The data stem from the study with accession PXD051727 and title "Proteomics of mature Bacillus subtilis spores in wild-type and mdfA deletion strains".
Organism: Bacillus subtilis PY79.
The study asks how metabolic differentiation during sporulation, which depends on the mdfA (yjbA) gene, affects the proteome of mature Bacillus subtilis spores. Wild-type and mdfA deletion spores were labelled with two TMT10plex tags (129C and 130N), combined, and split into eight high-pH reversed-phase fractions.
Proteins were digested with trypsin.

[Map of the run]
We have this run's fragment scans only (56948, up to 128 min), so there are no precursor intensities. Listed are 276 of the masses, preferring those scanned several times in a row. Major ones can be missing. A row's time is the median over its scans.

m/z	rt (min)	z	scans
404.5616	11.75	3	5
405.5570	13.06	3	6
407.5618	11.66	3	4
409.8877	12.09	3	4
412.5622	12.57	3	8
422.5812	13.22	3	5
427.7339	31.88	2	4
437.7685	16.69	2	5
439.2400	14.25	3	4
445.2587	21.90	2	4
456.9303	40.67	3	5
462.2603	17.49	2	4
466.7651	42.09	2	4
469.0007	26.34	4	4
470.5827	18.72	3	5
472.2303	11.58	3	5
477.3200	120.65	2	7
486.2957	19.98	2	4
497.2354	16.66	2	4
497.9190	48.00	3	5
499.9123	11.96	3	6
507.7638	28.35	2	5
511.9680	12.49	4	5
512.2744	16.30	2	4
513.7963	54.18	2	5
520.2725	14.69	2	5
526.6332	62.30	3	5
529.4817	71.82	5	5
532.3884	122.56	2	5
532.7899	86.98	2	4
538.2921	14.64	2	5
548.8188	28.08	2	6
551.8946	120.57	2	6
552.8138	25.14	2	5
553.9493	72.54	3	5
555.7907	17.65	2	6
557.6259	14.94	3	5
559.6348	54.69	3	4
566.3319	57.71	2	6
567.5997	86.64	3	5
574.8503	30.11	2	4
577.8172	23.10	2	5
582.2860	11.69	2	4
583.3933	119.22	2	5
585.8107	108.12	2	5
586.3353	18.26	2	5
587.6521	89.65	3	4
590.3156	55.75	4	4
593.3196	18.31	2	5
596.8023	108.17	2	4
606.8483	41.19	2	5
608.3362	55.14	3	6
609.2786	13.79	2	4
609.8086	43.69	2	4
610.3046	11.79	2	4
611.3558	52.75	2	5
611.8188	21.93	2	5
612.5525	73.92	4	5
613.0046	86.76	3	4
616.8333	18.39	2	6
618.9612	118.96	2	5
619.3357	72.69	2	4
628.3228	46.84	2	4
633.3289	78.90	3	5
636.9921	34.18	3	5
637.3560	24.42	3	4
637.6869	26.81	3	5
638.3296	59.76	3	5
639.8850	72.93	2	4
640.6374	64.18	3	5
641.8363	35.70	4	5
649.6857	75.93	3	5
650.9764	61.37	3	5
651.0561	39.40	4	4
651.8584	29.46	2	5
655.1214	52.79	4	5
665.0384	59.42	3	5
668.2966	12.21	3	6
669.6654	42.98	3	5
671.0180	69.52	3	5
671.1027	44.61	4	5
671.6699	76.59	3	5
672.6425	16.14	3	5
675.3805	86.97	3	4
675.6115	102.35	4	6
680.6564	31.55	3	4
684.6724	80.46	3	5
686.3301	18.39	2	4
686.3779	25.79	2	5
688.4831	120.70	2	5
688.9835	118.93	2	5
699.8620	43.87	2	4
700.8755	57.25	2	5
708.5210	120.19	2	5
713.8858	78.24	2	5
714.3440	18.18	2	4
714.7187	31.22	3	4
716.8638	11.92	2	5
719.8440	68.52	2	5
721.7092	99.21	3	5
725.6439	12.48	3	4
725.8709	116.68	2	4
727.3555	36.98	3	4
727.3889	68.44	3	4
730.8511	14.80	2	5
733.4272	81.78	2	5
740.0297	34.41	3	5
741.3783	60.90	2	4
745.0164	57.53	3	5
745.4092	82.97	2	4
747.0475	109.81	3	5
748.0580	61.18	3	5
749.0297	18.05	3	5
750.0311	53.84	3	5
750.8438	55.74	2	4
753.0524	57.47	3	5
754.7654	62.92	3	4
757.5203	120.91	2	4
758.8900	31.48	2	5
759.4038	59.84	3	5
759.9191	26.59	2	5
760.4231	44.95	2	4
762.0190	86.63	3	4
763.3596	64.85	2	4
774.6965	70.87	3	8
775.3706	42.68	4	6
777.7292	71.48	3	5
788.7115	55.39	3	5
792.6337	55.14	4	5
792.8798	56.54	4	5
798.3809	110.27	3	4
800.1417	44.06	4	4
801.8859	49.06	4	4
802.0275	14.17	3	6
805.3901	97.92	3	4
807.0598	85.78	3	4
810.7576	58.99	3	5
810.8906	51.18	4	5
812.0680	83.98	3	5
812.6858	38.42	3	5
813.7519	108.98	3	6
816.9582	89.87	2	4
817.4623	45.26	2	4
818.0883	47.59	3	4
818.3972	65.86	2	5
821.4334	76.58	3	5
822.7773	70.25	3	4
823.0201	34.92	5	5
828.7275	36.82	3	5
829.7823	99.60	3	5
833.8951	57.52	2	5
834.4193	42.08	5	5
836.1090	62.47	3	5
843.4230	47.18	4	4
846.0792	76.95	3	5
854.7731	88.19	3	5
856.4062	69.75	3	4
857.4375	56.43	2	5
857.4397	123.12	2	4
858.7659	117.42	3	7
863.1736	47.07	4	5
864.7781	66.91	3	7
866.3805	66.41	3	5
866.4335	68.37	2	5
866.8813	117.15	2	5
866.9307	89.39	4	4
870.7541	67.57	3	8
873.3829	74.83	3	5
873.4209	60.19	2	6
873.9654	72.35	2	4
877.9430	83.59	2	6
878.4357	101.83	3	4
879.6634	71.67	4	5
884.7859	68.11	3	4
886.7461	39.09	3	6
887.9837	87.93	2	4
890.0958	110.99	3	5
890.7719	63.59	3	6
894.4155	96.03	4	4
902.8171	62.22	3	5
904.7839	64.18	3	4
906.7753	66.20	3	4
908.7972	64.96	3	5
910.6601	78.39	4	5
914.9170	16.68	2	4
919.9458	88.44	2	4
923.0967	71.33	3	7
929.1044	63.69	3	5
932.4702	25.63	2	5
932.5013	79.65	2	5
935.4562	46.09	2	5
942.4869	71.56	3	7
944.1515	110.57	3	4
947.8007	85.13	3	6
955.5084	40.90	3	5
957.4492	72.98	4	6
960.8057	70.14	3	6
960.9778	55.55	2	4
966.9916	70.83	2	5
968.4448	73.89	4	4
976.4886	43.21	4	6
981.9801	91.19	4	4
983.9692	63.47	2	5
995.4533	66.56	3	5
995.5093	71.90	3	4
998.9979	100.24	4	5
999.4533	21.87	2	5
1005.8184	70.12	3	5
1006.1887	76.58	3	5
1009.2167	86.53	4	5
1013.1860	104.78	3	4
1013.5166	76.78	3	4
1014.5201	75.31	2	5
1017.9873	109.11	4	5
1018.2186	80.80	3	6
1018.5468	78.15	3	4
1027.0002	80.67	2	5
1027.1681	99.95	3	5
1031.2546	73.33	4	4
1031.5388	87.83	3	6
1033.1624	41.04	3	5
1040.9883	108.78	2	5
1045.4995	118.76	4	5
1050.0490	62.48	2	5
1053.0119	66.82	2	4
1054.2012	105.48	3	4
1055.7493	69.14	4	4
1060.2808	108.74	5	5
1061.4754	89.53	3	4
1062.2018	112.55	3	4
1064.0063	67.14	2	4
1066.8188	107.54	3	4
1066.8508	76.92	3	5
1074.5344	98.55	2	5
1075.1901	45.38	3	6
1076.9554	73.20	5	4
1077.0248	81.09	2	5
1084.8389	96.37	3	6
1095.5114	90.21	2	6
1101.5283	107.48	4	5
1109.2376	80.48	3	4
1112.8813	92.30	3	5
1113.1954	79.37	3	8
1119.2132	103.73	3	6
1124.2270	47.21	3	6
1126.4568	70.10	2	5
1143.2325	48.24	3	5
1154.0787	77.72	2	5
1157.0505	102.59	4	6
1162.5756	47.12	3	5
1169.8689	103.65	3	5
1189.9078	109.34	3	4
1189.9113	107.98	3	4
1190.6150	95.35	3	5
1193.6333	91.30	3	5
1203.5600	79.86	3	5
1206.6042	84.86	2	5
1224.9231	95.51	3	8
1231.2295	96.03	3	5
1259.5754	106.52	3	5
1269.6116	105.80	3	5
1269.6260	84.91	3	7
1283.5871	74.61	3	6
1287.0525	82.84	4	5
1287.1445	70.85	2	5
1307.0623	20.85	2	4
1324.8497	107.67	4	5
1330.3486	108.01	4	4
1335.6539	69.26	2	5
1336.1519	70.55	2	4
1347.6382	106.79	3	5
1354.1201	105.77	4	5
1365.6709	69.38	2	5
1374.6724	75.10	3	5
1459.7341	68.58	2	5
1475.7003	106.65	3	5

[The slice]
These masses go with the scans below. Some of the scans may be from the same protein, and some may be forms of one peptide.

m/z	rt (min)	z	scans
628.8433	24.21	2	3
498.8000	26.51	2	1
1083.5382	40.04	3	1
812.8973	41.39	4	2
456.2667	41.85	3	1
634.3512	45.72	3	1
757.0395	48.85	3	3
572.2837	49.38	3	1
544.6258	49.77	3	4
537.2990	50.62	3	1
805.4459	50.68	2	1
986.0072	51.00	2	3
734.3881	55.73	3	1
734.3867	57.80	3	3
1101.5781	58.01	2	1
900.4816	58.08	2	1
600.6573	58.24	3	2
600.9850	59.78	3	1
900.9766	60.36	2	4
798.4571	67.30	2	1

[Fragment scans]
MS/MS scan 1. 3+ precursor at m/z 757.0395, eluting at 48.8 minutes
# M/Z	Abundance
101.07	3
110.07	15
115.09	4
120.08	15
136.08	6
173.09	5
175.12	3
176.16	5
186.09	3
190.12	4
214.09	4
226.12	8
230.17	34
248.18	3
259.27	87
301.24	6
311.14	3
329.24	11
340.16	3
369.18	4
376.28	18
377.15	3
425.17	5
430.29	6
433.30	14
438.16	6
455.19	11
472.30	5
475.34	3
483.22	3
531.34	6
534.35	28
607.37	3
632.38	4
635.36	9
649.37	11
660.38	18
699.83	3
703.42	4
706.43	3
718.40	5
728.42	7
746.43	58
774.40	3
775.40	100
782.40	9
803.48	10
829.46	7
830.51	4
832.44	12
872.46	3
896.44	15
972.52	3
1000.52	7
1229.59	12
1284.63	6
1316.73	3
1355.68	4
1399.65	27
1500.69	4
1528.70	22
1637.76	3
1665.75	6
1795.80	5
Identified fragments: 376.28 = y1 +K[TMT6plex] | 433.30 = y2 +G | 534.35 = y3 +T | 649.37 = y4 +D | 746.43 = y5 +P | 329.24 = b1 +[TMT6plex]-V | 430.29 = b2 +T | 531.34 = b3 +T | 660.38 = b4 +E | 775.40 = b5 +D | 872.46 = b6 +P | 1000.52 = b7 +Q | 1229.59 = b9 +ND | 728.42 = y5-H2O | 829.46 = y6-CH4SO | 301.24 = a1 | 632.38 = a4 | 972.52 = a7 | 226.12 = PQ internal | 340.16 = PQN internal | 377.15 = NDF internal | 455.19 = DPQN internal | 101.07 = Q immonium | 120.08 = F immonium | 230.17 = whole tag
Match: [TMT6plex]-VTTEDPQNDFM[Oxidation]PDTGK[TMT6plex]
Chance of being right: 0.99

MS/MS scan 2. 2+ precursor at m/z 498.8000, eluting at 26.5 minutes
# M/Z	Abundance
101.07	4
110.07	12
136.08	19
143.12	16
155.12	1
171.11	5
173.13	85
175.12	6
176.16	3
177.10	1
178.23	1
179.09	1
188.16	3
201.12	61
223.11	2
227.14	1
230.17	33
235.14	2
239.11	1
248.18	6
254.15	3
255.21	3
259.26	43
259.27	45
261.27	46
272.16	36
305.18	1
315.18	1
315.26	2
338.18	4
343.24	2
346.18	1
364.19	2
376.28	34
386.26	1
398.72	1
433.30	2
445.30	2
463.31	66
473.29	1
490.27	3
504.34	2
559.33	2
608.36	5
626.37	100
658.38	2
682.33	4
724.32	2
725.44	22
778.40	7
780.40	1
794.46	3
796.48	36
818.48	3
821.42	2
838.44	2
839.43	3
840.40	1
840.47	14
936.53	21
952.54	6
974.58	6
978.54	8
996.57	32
Identified fragments: 376.28 = y1 +K[TMT6plex] | 463.31 = y2 +S | 626.37 = y3 +Y | 725.44 = y4 +V | 796.48 = y5 +A | 201.12 = b2 +TV | 272.16 = b3 +A | 445.30 = y2-H2O | 608.36 = y3-H2O | 254.15 = b3-H2O | 173.13 = a2 | 143.12 = VA-CO internal | 171.11 = VA internal | 136.08 = Y immonium | 230.17 = whole tag
Match: TVAVYSK[TMT6plex]
Chance of being right: 0.98

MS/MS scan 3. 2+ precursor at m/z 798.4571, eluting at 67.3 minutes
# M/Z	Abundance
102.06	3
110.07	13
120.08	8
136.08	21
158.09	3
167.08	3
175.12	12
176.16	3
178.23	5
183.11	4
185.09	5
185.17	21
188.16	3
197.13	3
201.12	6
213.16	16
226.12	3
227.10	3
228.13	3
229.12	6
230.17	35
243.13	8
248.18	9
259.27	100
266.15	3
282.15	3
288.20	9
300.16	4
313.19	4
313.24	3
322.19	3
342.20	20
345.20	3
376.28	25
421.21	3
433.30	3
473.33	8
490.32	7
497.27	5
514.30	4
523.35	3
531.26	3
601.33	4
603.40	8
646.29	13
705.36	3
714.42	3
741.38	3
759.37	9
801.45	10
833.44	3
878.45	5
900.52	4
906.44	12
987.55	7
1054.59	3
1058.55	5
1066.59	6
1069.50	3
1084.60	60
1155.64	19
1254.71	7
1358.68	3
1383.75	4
Identified fragments: 175.12 = y1 +R | 288.20 = y2 +L | 514.30 = y4 +PE | 601.33 = y5 +S | 714.42 = y6 +L | 801.45 = y7 +S | 900.52 = y8 +V | 987.55 = y9 +S | 1084.60 = y10 +P | 1155.64 = y11 +A | 1254.71 = y12 +V | 1383.75 = y13 +E | 213.16 = b2 +VI | 342.20 = b3 +E | 158.09 = y1-NH3 | 497.27 = y4-NH3 | 1066.59 = y10-H2O | 185.17 = a2 | 282.15 = EVA-H2O internal | 300.16 = EVA internal | 102.06 = E immonium
Match: VIEVAPSVSLSPELR
Chance of being right: 0.99

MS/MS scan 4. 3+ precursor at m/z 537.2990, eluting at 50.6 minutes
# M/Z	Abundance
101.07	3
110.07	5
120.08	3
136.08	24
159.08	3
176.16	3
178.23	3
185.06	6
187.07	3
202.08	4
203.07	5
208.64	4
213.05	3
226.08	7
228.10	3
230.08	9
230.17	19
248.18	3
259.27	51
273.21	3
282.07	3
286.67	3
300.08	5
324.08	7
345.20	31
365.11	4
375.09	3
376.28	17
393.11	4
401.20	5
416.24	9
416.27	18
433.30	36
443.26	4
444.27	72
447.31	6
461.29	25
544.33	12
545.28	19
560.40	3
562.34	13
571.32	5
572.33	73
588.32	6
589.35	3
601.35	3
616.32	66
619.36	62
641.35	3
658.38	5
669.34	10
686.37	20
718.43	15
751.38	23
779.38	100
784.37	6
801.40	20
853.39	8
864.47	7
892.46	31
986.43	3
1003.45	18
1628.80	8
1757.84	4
Identified fragments: 376.28 = y1 +K[TMT6plex] | 433.30 = y2 +G | 562.34 = y3 +E | 619.36 = y4 +G | 718.43 = y5 +V | 416.24 = b2 +[TMT6plex]-AD | 545.28 = b3 +E | 616.32 = b4 +A | 779.38 = b5 +Y | 892.46 = b6 +L | 416.27 = y2-NH3 | 208.64 = y2-NH3(2+) | 544.33 = y3-H2O | 601.35 = y4-H2O | 273.21 = a1 | 588.32 = a4 | 751.38 = a5 | 864.47 = a6 | 159.08 = GE-CO internal | 187.07 = GE internal | 136.08 = Y immonium | 230.17 = whole tag
Match: [TMT6plex]-ADEAYLVGEGK[TMT6plex]
Chance of being right: 0.98

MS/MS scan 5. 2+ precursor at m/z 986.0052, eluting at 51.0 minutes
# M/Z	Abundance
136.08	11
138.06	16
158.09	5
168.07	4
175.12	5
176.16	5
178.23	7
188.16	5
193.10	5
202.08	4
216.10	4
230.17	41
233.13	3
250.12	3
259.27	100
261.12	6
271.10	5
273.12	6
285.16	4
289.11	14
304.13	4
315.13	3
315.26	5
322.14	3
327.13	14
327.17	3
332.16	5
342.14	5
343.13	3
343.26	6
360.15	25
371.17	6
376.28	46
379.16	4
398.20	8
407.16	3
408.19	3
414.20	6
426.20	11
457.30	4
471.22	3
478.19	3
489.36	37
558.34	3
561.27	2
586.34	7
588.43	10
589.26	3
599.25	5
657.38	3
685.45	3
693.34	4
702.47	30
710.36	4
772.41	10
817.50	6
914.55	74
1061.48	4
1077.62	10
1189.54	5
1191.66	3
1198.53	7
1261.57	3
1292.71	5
Identified fragments: 376.28 = y1 +K[TMT6plex] | 489.36 = y2 +I | 588.43 = y3 +V | 702.47 = y4 +N | 817.50 = y5 +D | 914.55 = y6 +P | 1077.62 = y7 +Y | 1191.66 = y8 +N | 1292.71 = y9 +T | 289.11 = b3 +SSN | 360.15 = b4 +A | 685.45 = y4-NH3 | 271.10 = b3-H2O | 342.14 = b4-H2O | 343.13 = b4-NH3 | 261.12 = a3 | 332.16 = a4 | 202.08 = SN internal | 216.10 = TN internal | 273.12 = SNA internal | 285.16 = NAV internal | 304.13 = GYT-H2O internal | 322.14 = GYT internal | 327.13 = PDN internal | 379.16 = YTN internal | 426.20 = PDNV internal | 136.08 = Y immonium | 230.17 = whole tag
Match: SSNAVGYTNYPDNVIK[TMT6plex]
Chance of being right: 0.99

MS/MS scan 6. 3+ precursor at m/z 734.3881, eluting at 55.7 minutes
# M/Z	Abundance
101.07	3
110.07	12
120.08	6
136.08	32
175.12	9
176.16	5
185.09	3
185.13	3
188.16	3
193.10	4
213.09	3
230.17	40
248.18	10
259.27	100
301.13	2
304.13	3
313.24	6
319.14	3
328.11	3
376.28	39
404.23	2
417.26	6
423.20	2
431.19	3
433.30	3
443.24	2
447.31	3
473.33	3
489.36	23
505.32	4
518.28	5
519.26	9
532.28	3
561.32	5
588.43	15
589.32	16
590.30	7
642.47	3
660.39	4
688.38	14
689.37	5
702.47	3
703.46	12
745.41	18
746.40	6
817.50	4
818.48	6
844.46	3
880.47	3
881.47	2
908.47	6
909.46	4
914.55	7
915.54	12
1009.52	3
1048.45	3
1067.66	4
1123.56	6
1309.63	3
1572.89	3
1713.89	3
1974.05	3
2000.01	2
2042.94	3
Relative to scan 5, the neutral mass is about 230.15 Da heavier. Shared peaks include scan 5's y1, y2 and y3.
Identified fragments: 376.28 = y1 +K[TMT6plex] | 489.36 = y2 +I | 588.43 = y3 +V | 703.46 = y4 +N[Deamidated] | 818.48 = y5 +D | 915.54 = y6 +P | 404.23 = b2 +[TMT6plex]-SS | 518.28 = b3 +N | 589.32 = b4 +A | 688.38 = b5 +V | 745.41 = b6 +G | 908.47 = b7 +Y | 1009.52 = b8 +T | 1123.56 = b9 +N | 561.32 = a4 | 660.39 = a5 | 880.47 = a7 | 328.11 = PDN[Deamidated] internal | 136.08 = Y immonium | 230.17 = whole tag
Match: [TMT6plex]-SSNAVGYTNYPDN[Deamidated]VIK[TMT6plex]
Chance of being right: 0.98

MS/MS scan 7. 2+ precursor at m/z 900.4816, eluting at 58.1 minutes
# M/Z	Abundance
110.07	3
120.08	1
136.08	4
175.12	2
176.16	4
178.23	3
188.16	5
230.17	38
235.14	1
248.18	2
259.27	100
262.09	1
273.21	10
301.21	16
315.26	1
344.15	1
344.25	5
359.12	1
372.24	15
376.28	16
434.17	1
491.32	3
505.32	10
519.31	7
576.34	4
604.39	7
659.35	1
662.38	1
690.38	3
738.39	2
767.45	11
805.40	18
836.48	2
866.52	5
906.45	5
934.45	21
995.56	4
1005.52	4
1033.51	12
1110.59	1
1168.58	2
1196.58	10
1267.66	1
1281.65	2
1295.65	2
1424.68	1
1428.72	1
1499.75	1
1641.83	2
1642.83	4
Identified fragments: 376.28 = y1 +K[TMT6plex] | 505.32 = y2 +E | 604.39 = y3 +V | 767.45 = y4 +Y | 866.52 = y5 +V | 995.56 = y6 +E | 1110.59 = y7 +D | 1281.65 = y9 +GN | 1428.72 = y10 +F | 1499.75 = y11 +A | 301.21 = b1 +[TMT6plex]-A | 372.24 = b2 +A | 519.31 = b3 +F | 576.34 = b4 +G | 690.38 = b5 +N | 805.40 = b6 +D | 934.45 = b7 +E | 1033.51 = b8 +V | 1196.58 = b9 +Y | 1295.65 = b10 +V | 273.21 = a1 | 344.25 = a2 | 491.32 = a3 | 662.38 = a5 | 906.45 = a7 | 1005.52 = a8 | 1168.58 = a9 | 1267.66 = a10 | 344.15 = DEV internal | 359.12 = NDE internal | 434.17 = FGND internal | 120.08 = F immonium | 136.08 = Y immonium | 230.17 = whole tag
Match: [TMT6plex]-AAFGNDEVYVEK[TMT6plex]
Chance of being right: 0.99

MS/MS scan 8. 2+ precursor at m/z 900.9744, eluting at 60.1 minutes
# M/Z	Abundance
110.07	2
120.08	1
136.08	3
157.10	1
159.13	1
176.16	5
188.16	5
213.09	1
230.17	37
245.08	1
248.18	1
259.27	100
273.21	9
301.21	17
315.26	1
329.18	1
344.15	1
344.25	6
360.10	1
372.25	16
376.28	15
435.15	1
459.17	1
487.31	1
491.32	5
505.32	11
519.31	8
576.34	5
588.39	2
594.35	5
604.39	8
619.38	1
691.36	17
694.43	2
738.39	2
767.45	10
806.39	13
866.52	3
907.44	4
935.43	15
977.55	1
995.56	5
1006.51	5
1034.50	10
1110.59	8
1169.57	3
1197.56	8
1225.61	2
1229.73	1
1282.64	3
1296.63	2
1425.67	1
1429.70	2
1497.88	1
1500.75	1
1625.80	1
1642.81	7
Relative to scan 7, this peptide measures about 0.99 Da heavier. Shared peaks include that scan's b4, y1, y2, y3, y4, y5, y6 and y7. Shifted by that mass: that scan's b5 to 691.36, b6 to 806.39, b7 to 935.43, b8 to 1034.50, b9 to 1197.56.
Identified fragments: 376.28 = y1 +K[TMT6plex] | 505.32 = y2 +E | 604.39 = y3 +V | 767.45 = y4 +Y | 866.52 = y5 +V | 995.56 = y6 +E | 1110.59 = y7 +D | 1225.61 = y8 +N[Deamidated] | 1282.64 = y9 +G | 1429.70 = y10 +F | 1500.75 = y11 +A | 301.21 = b1 +[TMT6plex]-A | 372.25 = b2 +A | 519.31 = b3 +F | 576.34 = b4 +G | 691.36 = b5 +N[Deamidated] | 806.39 = b6 +D | 935.43 = b7 +E | 1034.50 = b8 +V | 1197.56 = b9 +Y | 1296.63 = b10 +V | 1425.67 = b11 +E | 487.31 = y2-H2O | 977.55 = y6-H2O | 273.21 = a1 | 344.25 = a2 | 491.32 = a3 | 907.44 = a7 | 1006.51 = a8 | 1169.57 = a9 | 245.08 = DE internal | 344.15 = DEV internal | 360.10 = N[Deamidated]DE internal | 435.15 = FGN[Deamidated]D internal | 459.17 = N[Deamidated]DEV internal | 120.08 = F immonium | 136.08 = Y immonium | 230.17 = whole tag
Match: [TMT6plex]-AAFGN[Deamidated]DEVYVEK[TMT6plex]
Chance of being right: 0.99

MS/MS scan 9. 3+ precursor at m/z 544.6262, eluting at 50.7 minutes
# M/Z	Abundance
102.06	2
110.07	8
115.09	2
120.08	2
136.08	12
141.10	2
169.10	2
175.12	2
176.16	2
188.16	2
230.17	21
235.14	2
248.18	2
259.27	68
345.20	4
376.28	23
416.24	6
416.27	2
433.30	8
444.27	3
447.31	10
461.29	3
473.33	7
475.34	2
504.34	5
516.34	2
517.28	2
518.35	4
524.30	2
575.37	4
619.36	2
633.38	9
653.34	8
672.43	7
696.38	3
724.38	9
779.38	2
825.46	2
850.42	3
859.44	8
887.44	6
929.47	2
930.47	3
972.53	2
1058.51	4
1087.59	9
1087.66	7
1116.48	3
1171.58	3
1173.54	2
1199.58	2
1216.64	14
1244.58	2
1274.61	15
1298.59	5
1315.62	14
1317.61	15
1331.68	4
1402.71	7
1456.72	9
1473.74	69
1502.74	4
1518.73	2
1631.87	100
Identified fragments: 376.28 = y1 +K[TMT6plex] | 433.30 = y2 +G | 1087.59 = y8 | 1216.64 = y9 +E | 1331.68 = y10 +D | 416.24 = b2 +[TMT6plex]-AD | 779.38 = b5 +EAY | 1199.58 = b9 | 416.27 = y2-NH3 | 517.28 = a3 | 1171.58 = a9 | 1631.87 = precursor | 102.06 = E immonium | 136.08 = Y immonium | 230.17 = whole tag
Match: [TMT6plex]-ADEAYLVGEGK[TMT6plex] and a sodium ion in place of a proton (+21.982 Da), position not fixed by the fragments
Chance of being right: 0.40

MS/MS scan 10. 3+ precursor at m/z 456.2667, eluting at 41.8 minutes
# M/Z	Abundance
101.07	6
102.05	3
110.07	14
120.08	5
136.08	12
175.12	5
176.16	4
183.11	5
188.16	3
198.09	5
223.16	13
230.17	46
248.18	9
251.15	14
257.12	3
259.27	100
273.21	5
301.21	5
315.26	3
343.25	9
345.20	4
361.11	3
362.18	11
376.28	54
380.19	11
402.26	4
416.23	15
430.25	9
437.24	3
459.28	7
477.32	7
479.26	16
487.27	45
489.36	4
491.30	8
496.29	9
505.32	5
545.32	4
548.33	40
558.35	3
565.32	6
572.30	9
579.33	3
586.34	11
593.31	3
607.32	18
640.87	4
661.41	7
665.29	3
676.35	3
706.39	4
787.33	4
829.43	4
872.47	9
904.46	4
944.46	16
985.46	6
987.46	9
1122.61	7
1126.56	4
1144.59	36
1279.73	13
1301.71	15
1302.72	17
Identified fragments: 376.28 = y1 +K[TMT6plex] | 491.30 = y2 +D | 548.33 = y3 +G | 661.41 = y4 +I | 251.15 = b2 +HI | 380.19 = b3 +E | 479.26 = b4 +V | 607.32 = b5 +Q | 706.39 = b6 +V | 362.18 = b3-H2O | 223.16 = a2 | 579.33 = a5 | 101.07 = Q immonium | 102.05 = E immonium | 110.07 = H immonium | 230.17 = whole tag
Match: HIEVQVIGDK[TMT6plex]
Chance of being right: 0.99

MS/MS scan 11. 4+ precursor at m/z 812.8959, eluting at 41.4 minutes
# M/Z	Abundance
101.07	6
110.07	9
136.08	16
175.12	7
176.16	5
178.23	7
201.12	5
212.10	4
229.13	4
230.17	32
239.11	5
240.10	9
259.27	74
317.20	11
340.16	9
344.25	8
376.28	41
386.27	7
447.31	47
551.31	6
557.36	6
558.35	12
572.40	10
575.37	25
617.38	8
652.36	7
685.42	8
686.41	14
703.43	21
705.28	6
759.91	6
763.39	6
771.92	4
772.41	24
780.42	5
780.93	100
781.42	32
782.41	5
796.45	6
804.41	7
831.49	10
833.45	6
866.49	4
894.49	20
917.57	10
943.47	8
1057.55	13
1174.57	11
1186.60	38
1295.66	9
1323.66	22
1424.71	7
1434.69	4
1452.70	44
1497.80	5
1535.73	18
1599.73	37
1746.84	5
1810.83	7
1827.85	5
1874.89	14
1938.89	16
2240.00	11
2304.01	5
Identified fragments: 376.28 = y1 +K[TMT6plex] | 447.31 = y2 +A | 575.37 = y3 +Q | 703.43 = y4 +Q | 831.49 = y5 +Q | 317.20 = b1 +[TMT6plex]-S | 551.31 = b3 +PH | 652.36 = b4 +T | 894.49 = b6 +EI | 1057.55 = b7 +Y | 1186.60 = b8 +E | 1323.66 = b9 +H | 1452.70 = b10 +E | 1599.73 = b11 +M[Oxidation] | 1810.83 = b14 +PGG | 1938.89 = b15 +Q | 2304.01 = b18 +YSN[Deamidated] | 557.36 = y3-H2O | 558.35 = y3-NH3 | 685.42 = y4-H2O | 686.41 = y4-NH3 | 763.39 = b5-H2O | 1434.69 = b10-H2O | 1535.73 = b11-CH4SO | 1746.84 = b14-CH4SO | 1874.89 = b15-CH4SO | 2240.00 = b18-CH4SO | 866.49 = a6 | 1295.66 = a9 | 212.10 = PGG internal | 239.11 = HT internal | 340.16 = PGGQ internal | 101.07 = Q immonium | 110.07 = H immonium | 136.08 = Y immonium | 230.17 = whole tag
Match: [TMT6plex]-SPHTEIYEHEM[Oxidation]PGGQYSN[Deamidated]LQQQAK[TMT6plex] as its M+1 isotope
Chance of being right: 0.80
Lower-ranked matches: [TMT6plex]-SPHTEIYEHEM[Oxidation]PGGQ[Deamidated]YSN[Deamidated]LQQQAK[TMT6plex], probability 0.05

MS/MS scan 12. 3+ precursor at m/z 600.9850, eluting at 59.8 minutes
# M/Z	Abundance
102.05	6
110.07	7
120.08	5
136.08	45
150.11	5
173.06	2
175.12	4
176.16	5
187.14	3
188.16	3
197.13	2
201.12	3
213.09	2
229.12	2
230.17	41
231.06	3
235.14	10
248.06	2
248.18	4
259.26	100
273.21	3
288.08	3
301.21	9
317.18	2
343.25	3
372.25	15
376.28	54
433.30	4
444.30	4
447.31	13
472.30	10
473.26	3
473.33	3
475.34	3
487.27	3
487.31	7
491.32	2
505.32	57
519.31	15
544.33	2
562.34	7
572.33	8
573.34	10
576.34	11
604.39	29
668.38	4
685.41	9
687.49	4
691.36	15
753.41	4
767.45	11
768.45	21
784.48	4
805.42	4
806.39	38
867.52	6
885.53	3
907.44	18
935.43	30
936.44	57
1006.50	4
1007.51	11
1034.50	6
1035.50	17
Same neutral mass as scan 8, at another charge and at about the same time. Shared peaks include that scan's b5, b6, b7, b8, y1, y2, y3 and y4.
Identified fragments: 376.28 = y1 +K[TMT6plex] | 505.32 = y2 +E | 604.39 = y3 +V | 767.45 = y4 +Y | 301.21 = b1 +[TMT6plex]-A | 372.25 = b2 +A | 519.31 = b3 +F | 576.34 = b4 +G | 691.36 = b5 +N[Deamidated] | 806.39 = b6 +D | 935.43 = b7 +E | 1034.50 = b8 +V | 487.31 = y2-H2O | 273.21 = a1 | 491.32 = a3 | 907.44 = a7 | 1006.50 = a8 | 173.06 = GN[Deamidated] internal | 201.12 = EV-CO internal | 229.12 = EV internal | 231.06 = N[Deamidated]D internal | 288.08 = GN[Deamidated]D internal | 102.05 = E immonium | 120.08 = F immonium | 136.08 = Y immonium | 230.17 = whole tag
Match: [TMT6plex]-AAFGN[Deamidated]DEVYVEK[TMT6plex]
Chance of being right: 0.99

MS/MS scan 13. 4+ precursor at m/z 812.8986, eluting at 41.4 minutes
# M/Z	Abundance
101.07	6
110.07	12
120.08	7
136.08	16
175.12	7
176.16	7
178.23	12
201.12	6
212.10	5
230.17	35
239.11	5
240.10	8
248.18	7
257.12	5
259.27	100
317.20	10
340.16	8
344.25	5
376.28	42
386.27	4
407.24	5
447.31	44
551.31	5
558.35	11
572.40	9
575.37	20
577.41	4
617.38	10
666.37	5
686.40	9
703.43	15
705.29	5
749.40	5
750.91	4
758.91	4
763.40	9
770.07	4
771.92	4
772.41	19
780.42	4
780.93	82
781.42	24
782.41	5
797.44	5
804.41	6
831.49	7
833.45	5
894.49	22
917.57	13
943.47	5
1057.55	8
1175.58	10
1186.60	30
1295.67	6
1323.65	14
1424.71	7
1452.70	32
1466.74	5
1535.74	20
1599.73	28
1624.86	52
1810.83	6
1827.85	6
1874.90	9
Identified fragments: 376.28 = y1 +K[TMT6plex] | 447.31 = y2 +A | 575.37 = y3 +Q | 703.43 = y4 +Q | 831.49 = y5 +Q | 317.20 = b1 +[TMT6plex]-S | 551.31 = b3 +PH | 894.49 = b6 +TEI | 1057.55 = b7 +Y | 1186.60 = b8 +E | 1323.65 = b9 +H | 1452.70 = b10 +E | 1599.73 = b11 +M[Oxidation] | 1810.83 = b14 +PGG | 558.35 = y3-NH3 | 686.40 = y4-NH3 | 763.40 = b5-H2O | 1535.74 = b11-CH4SO | 1874.90 = b15-CH4SO | 1424.71 = a10 | 212.10 = PGG internal | 340.16 = PGGQ internal | 101.07 = Q immonium | 110.07 = H immonium | 136.08 = Y immonium | 230.17 = whole tag
Match: [TMT6plex]-SPHTEIYEHEM[Oxidation]PGGQYSN[Deamidated]LQQQAK[TMT6plex] as its M+1 isotope
Chance of being right: 0.85

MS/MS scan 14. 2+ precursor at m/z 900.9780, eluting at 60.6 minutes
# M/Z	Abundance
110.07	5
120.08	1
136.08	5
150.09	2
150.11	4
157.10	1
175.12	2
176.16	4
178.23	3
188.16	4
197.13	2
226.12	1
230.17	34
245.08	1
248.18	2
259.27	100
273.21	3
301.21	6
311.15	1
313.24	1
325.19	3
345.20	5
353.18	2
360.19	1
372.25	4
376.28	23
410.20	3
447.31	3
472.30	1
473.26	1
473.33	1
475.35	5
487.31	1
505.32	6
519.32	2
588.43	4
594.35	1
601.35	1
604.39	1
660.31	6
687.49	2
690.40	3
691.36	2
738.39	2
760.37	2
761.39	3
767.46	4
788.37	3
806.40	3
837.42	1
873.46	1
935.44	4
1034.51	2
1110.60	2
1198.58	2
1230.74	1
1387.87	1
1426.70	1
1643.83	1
The same precursor as scan 8. The peaks in common include that scan's b6, b7, b8, y1, y2, y3, y4 and y7.
Identified fragments: 376.28 = y1 +K[TMT6plex] | 505.32 = y2 +E | 604.39 = y3 +V | 767.46 = y4 +Y | 1110.60 = y7 +DEV | 301.21 = b1 +[TMT6plex]-A | 372.25 = b2 +A | 519.32 = b3 +F | 691.36 = b5 +GN[Deamidated] | 806.40 = b6 +D | 935.44 = b7 +E | 1034.51 = b8 +V | 487.31 = y2-H2O | 273.21 = a1 | 120.08 = F immonium | 136.08 = Y immonium | 230.17 = whole tag
Match: [TMT6plex]-AAFGN[Deamidated]DEVYVEK[TMT6plex]
Chance of being right: 0.98

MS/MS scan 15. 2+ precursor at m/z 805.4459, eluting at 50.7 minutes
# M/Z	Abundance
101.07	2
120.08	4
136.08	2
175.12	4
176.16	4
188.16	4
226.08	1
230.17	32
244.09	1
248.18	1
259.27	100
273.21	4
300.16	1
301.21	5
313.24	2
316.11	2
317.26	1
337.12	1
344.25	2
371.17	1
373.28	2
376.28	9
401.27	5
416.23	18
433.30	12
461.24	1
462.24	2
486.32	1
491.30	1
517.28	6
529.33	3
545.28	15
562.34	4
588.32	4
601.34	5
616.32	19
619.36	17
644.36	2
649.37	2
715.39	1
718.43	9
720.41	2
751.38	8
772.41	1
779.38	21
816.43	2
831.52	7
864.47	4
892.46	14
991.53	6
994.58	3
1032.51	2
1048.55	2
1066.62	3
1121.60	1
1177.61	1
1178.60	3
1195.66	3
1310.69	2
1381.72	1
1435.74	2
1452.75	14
The same neutral mass as scan 4, in a different charge state and at about the same time. The peaks in common include that scan's b4, b5, b6, y1, y2, y3, y4 and y5.
Identified fragments: 376.28 = y1 +K[TMT6plex] | 433.30 = y2 +G | 562.34 = y3 +E | 619.36 = y4 +G | 718.43 = y5 +V | 831.52 = y6 +L | 994.58 = y7 +Y | 301.21 = b1 +[TMT6plex]-A | 416.23 = b2 +D | 545.28 = b3 +E | 616.32 = b4 +A | 779.38 = b5 +Y | 892.46 = b6 +L | 991.53 = b7 +V | 1048.55 = b8 +G | 273.21 = a1 | 517.28 = a3 | 588.32 = a4 | 751.38 = a5 | 864.47 = a6 | 226.08 = GEG-H2O internal | 244.09 = GEG internal | 316.11 = DEA internal | 136.08 = Y immonium | 230.17 = whole tag
Match: [TMT6plex]-ADEAYLVGEGK[TMT6plex]
Chance of being right: 0.99

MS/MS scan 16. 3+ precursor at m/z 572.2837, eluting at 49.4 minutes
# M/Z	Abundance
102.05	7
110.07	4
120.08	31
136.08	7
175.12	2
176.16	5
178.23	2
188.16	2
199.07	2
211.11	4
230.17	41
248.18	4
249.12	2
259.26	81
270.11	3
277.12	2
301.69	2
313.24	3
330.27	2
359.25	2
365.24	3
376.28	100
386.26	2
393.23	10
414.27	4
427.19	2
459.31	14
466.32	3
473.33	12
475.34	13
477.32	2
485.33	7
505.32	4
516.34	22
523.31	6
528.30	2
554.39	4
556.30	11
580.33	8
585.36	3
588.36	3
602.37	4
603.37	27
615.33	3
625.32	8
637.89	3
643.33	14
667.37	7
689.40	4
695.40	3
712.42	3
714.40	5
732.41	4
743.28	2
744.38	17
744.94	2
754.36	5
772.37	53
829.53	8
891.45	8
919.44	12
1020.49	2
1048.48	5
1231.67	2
Identified fragments: 376.28 = y1 +K[TMT6plex] | 523.31 = y2 +M[Oxidation] | 580.33 = y3 +G | 667.37 = y4 +S | 393.23 = b1 +[TMT6plex]-Y | 556.30 = b2 +Y | 643.33 = b3 +S | 772.37 = b4 +E | 919.44 = b5 +F | 1048.48 = b6 +E | 359.25 = y1-NH3 | 459.31 = y2-CH4SO | 516.34 = y3-CH4SO | 603.37 = y4-CH4SO | 732.41 = y5-CH4SO | 625.32 = b3-H2O | 754.36 = b4-H2O | 365.24 = a1 | 528.30 = a2 | 615.33 = a3 | 744.38 = a4 | 891.45 = a5 | 1020.49 = a6 | 249.12 = EF-CO internal | 277.12 = EF internal | 102.05 = E immonium | 120.08 = F immonium | 136.08 = Y immonium | 230.17 = whole tag
Match: [TMT6plex]-YYSEFESGM[Oxidation]K[TMT6plex]
Chance of being right: 0.99

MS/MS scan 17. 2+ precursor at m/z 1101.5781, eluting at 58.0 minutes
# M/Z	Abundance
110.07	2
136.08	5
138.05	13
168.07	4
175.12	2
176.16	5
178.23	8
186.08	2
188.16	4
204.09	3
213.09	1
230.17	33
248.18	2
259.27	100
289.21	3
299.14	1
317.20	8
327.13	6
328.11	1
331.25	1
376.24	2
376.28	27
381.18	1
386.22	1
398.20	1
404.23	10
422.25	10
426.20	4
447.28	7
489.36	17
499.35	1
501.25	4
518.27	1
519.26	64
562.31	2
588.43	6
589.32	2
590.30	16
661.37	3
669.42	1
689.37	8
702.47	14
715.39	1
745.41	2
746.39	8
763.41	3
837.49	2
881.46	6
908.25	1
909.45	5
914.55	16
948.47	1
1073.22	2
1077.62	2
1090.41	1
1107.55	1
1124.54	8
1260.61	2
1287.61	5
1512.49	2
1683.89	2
Identified fragments: 376.28 = y1 +K[TMT6plex] | 489.36 = y2 +I | 588.43 = y3 +V | 702.47 = y4 +N | 914.55 = y6 +PD | 1077.62 = y7 +Y | 317.20 = b1 +[TMT6plex]-S | 404.23 = b2 +S | 519.26 = b3 +N[Deamidated] | 590.30 = b4 +A | 689.37 = b5 +V | 746.39 = b6 +G | 909.45 = b7 +Y | 1124.54 = b9 +TN | 1287.61 = b10 +Y | 386.22 = b2-H2O | 501.25 = b3-H2O | 289.21 = a1 | 376.24 = a2 | 562.31 = a4 | 661.37 = a5 | 881.46 = a7 | 213.09 = PD internal | 327.13 = PDN internal | 426.20 = PDNV internal | 136.08 = Y immonium | 230.17 = whole tag
Match: [TMT6plex]-SSN[Deamidated]AVGYTNYPDNVIK[TMT6plex] as its M+1 isotope
Chance of being right: 0.90

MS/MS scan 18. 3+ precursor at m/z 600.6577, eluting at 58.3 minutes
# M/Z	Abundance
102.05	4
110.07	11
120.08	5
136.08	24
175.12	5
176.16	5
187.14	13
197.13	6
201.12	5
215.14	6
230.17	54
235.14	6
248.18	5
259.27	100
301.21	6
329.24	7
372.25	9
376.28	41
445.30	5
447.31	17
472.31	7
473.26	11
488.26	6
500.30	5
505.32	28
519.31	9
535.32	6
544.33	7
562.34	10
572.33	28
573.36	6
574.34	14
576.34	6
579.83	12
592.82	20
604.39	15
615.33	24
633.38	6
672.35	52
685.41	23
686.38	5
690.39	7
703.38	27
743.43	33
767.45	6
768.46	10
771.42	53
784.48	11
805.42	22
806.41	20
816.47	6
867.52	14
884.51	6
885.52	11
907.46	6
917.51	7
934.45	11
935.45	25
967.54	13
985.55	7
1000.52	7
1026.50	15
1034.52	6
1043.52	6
Same neutral mass as scan 7, in a different charge state and at about the same time. The peaks in common include scan 7's b2, b3, b4, b7, y1, y2, y3 and y4.
Identified fragments: 376.28 = y1 +K[TMT6plex] | 505.32 = y2 +E | 604.39 = y3 +V | 767.45 = y4 +Y | 301.21 = b1 +[TMT6plex]-A | 372.25 = b2 +A | 519.31 = b3 +F | 576.34 = b4 +G | 934.45 = b7 +NDE | 102.05 = E immonium | 120.08 = F immonium | 136.08 = Y immonium | 230.17 = whole tag
Match: [TMT6plex]-AAFGNDEVYVEK[TMT6plex]
Chance of being right: 0.99

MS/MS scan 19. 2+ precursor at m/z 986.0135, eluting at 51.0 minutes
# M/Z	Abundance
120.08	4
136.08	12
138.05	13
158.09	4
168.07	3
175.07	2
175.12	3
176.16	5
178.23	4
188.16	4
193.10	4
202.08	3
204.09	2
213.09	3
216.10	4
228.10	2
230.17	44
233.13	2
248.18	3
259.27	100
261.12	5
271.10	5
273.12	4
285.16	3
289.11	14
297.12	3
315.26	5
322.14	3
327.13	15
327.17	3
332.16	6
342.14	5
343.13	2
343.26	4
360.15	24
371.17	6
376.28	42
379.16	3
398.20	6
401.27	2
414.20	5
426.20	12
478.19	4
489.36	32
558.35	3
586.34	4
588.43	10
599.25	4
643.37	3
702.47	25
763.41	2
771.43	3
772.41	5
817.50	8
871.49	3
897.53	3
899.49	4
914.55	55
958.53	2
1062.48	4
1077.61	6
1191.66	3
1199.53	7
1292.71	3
The same precursor as scan 5 and at about the same time. The peaks in common include scan 5's y2, y3, y4, y5, y6, y7, y8 and y9.
Identified fragments: 376.28 = y1 +K[TMT6plex] | 489.36 = y2 +I | 588.43 = y3 +V | 702.47 = y4 +N | 817.50 = y5 +D | 914.55 = y6 +P | 1077.61 = y7 +Y | 1191.66 = y8 +N | 1292.71 = y9 +T | 175.07 = b2 +SS | 289.11 = b3 +N | 360.15 = b4 +A | 897.53 = y6-NH3 | 271.10 = b3-H2O | 342.14 = b4-H2O | 343.13 = b4-NH3 | 261.12 = a3 | 332.16 = a4 | 202.08 = SN internal | 213.09 = PD internal | 216.10 = TN internal | 273.12 = SNA internal | 285.16 = NAV internal | 322.14 = GYT internal | 327.13 = PDN internal | 379.16 = YTN internal | 426.20 = PDNV internal | 136.08 = Y immonium | 230.17 = whole tag
Match: SSNAVGYTNYPDNVIK[TMT6plex]
Chance of being right: 0.90

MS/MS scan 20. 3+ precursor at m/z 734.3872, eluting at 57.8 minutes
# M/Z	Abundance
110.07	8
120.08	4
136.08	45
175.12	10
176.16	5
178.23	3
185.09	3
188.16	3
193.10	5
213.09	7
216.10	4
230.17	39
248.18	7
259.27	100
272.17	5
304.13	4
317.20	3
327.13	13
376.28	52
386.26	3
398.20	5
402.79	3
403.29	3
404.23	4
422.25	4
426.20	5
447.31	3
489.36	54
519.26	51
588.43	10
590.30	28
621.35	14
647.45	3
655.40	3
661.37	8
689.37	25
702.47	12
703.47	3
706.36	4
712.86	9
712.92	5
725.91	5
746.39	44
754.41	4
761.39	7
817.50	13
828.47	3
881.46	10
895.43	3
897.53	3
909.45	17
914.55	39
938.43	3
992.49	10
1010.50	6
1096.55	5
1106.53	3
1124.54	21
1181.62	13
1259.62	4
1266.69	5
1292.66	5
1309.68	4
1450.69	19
The same precursor as scan 6, but 2 min later. A modification may sit on another residue here, which would move the fragments between the two sites. Recurring here: that scan's b2, y1, y2 and y3.
Identified fragments: 376.28 = y1 +K[TMT6plex] | 489.36 = y2 +I | 588.43 = y3 +V | 702.47 = y4 +N | 817.50 = y5 +D | 914.55 = y6 +P | 317.20 = b1 +[TMT6plex]-S | 404.23 = b2 +S | 519.26 = b3 +N[Deamidated] | 590.30 = b4 +A | 689.37 = b5 +V | 746.39 = b6 +G | 909.45 = b7 +Y | 1010.50 = b8 +T | 1124.54 = b9 +N | 897.53 = y6-NH3 | 992.49 = b8-H2O | 1106.53 = b9-H2O | 661.37 = a5 | 881.46 = a7 | 1096.55 = a9 | 185.09 = PD-CO internal | 213.09 = PD internal | 216.10 = TN internal | 327.13 = PDN internal | 426.20 = PDNV internal | 136.08 = Y immonium | 230.17 = whole tag
Match: [TMT6plex]-SSN[Deamidated]AVGYTNYPDNVIK[TMT6plex]
Chance of being right: 0.99

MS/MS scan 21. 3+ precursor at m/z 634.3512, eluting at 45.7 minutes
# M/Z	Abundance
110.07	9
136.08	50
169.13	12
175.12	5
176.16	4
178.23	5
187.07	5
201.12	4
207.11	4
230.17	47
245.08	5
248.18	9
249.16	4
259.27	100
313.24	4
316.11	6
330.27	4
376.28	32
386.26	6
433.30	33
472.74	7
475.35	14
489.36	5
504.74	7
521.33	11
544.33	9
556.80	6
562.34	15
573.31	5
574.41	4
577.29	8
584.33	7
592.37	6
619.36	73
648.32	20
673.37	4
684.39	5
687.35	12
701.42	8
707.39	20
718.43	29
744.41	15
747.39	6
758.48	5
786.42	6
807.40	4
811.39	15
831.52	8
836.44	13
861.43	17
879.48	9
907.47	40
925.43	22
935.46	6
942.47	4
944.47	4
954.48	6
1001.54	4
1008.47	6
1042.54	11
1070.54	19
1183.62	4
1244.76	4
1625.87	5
Against scan 15, the neutral mass is about 291.15 Da heavier. Shared peaks include scan 15's y1, y2, y3, y4, y5 and y6. Shifted by that mass: that scan's b1 to 592.37 (b3 here), b2 to 707.39 (b4 here), b3 to 836.44 (b5 here), b4 to 907.47 (b6 here), b5 to 1070.54 (b7 here).
Identified fragments: 376.28 = y1 +K[TMT6plex] | 433.30 = y2 +G | 562.34 = y3 +E | 619.36 = y4 +G | 718.43 = y5 +V | 831.52 = y6 +L | 521.33 = b2 +YK[TMT6plex] | 592.37 = b3 +A | 707.39 = b4 +D | 836.44 = b5 +E | 907.47 = b6 +A | 1070.54 = b7 +Y | 1183.62 = b8 +L | 544.33 = y3-H2O | 879.48 = a6 | 1042.54 = a7 | 187.07 = AD internal | 245.08 = DE internal | 316.11 = ADE internal | 673.37 = K[TMT6plex]ADE internal | 136.08 = Y immonium | 230.17 = whole tag
Match: YK[TMT6plex]ADEAYLVGEGK[TMT6plex]
Chance of being right: 0.99

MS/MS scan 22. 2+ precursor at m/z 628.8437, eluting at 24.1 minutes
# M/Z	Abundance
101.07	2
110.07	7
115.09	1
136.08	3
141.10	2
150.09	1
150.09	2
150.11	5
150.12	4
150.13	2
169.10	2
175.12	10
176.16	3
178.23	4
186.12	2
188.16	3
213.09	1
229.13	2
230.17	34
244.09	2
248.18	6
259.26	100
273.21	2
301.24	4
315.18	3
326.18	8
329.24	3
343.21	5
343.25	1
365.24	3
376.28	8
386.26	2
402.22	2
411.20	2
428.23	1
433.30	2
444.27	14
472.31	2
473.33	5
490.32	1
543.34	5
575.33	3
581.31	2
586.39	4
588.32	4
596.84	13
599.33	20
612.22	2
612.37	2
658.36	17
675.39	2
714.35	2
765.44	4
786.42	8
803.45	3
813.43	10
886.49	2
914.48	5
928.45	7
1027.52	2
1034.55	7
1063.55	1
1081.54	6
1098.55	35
Identified fragments: 175.12 = y1 +R | 343.21 = y3 +PA | 599.33 = y5 +QQ | 714.35 = y6 +D | 813.43 = y7 +V | 928.45 = y8 +D | 329.24 = b1 +[TMT6plex]-V | 444.27 = b2 +D | 543.34 = b3 +V | 658.36 = b4 +D | 786.42 = b5 +Q | 914.48 = b6 +Q | 229.13 = y2-NH3 | 326.18 = y3-NH3 | 301.24 = a1 | 886.49 = a6 | 101.07 = Q immonium | 230.17 = whole tag
Match: [TMT6plex]-VDVDQQPAR
Chance of being right: 0.99

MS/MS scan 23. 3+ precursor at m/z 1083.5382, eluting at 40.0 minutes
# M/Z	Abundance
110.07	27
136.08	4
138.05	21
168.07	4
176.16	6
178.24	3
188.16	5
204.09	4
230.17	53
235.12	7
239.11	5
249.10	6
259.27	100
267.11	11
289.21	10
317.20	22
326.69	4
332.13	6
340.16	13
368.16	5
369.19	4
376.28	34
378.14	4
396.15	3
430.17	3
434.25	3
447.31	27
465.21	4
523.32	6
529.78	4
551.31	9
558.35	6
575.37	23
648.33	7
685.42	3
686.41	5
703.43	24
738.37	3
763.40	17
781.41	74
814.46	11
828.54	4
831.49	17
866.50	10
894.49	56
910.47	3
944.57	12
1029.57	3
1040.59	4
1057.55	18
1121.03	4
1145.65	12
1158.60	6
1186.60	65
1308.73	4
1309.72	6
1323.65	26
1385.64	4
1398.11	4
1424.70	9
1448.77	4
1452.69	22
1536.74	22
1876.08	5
Identified fragments: 376.28 = y1 +K[TMT6plex] | 447.31 = y2 +A | 575.37 = y3 +Q | 703.43 = y4 +Q | 831.49 = y5 +Q | 944.57 = y6 +L | 1145.65 = y8 +SN | 317.20 = b1 +[TMT6plex]-S | 551.31 = b3 +PH | 326.69 = b4(2+) +T | 781.41 = b5 +E | 894.49 = b6 +I | 1057.55 = b7 +Y | 1186.60 = b8 +E | 1323.65 = b9 +H | 1452.69 = b10 +E | 558.35 = y3-NH3 | 685.42 = y4-H2O | 686.41 = y4-NH3 | 814.46 = y5-NH3 | 763.40 = b5-H2O | 289.21 = a1 | 523.32 = a3 | 866.50 = a6 | 1158.60 = a8 | 1424.70 = a10 | 235.12 = PH internal | 239.11 = HT internal | 249.10 = EH-H2O internal | 267.11 = EH internal | 340.16 = PGGQ internal | 368.16 = HTE internal | 378.14 = EHE-H2O internal | 396.15 = EHE internal | 430.17 = YEH internal | 465.21 = PHTE internal | 110.07 = H immonium | 136.08 = Y immonium | 230.17 = whole tag
Match: [TMT6plex]-SPHTEIYEHEM[Oxidation]PGGQYSNLQQQAK[TMT6plex] as its M+2 isotope
Chance of being right: 0.80
Lower-ranked matches: [TMT6plex]-SPHTEIYEHEMP[Oxidation]GGQYSNLQQQAK[TMT6plex] as its M+2 isotope, probability 0.15

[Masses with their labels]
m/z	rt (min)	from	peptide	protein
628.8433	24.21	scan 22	[TMT6plex]-VDVDQQPAR	pyc
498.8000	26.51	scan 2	TVAVYSK[TMT6plex]	pyc
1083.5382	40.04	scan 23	[TMT6plex]-SPHTEIYEHEM[Oxidation]PGGQYSNLQQQAK[TMT6plex] as its M+2 isotope (site uncertain)	pyc
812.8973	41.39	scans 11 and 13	[TMT6plex]-SPHTEIYEHEM[Oxidation]PGGQYSN[Deamidated]LQQQAK[TMT6plex] as its M+1 isotope	pyc
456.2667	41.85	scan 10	HIEVQVIGDK[TMT6plex]	pyc
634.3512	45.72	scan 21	YK[TMT6plex]ADEAYLVGEGK[TMT6plex]	pyc
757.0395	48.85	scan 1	[TMT6plex]-VTTEDPQNDFM[Oxidation]PDTGK[TMT6plex]	pyc
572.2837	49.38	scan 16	[TMT6plex]-YYSEFESGM[Oxidation]K[TMT6plex]	pyc
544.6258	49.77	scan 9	[TMT6plex]-ADEAYLVGEGK[TMT6plex] with a sodium ion in place of a proton (+21.982 Da) (unlocalised) (only a guess)	pyc, if the peptide is right
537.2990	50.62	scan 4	[TMT6plex]-ADEAYLVGEGK[TMT6plex]	pyc
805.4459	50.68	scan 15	[TMT6plex]-ADEAYLVGEGK[TMT6plex]	pyc
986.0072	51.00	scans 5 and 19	SSNAVGYTNYPDNVIK[TMT6plex]	pyc
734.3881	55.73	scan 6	[TMT6plex]-SSNAVGYTNYPDN[Deamidated]VIK[TMT6plex]	pyc
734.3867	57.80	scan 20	[TMT6plex]-SSN[Deamidated]AVGYTNYPDNVIK[TMT6plex]	pyc
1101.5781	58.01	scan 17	[TMT6plex]-SSN[Deamidated]AVGYTNYPDNVIK[TMT6plex] as its M+1 isotope	pyc
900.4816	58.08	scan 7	[TMT6plex]-AAFGNDEVYVEK[TMT6plex]	pyc
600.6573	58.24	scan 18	[TMT6plex]-AAFGNDEVYVEK[TMT6plex]	pyc
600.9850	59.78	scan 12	[TMT6plex]-AAFGN[Deamidated]DEVYVEK[TMT6plex]	pyc
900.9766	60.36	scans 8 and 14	[TMT6plex]-AAFGN[Deamidated]DEVYVEK[TMT6plex]	pyc
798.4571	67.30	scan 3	VIEVAPSVSLSPELR	pyc

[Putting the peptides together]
- Scans 1, 2, 3, 4, 5, 6, 7, 8, 10, 11, 12, 13, 14, 15, 16, 17, 18, 19, 20, 21, 22 and 23: 11 peptides of Pyruvate carboxylase (pyc, Q9KWU4). These scans cover residues 32-38, 47-59, 195-206, 213-222, 243-257, 349-364, 502-510, 616-631 and 814-847 of its 1148 residues. Scan 9 may belong here too.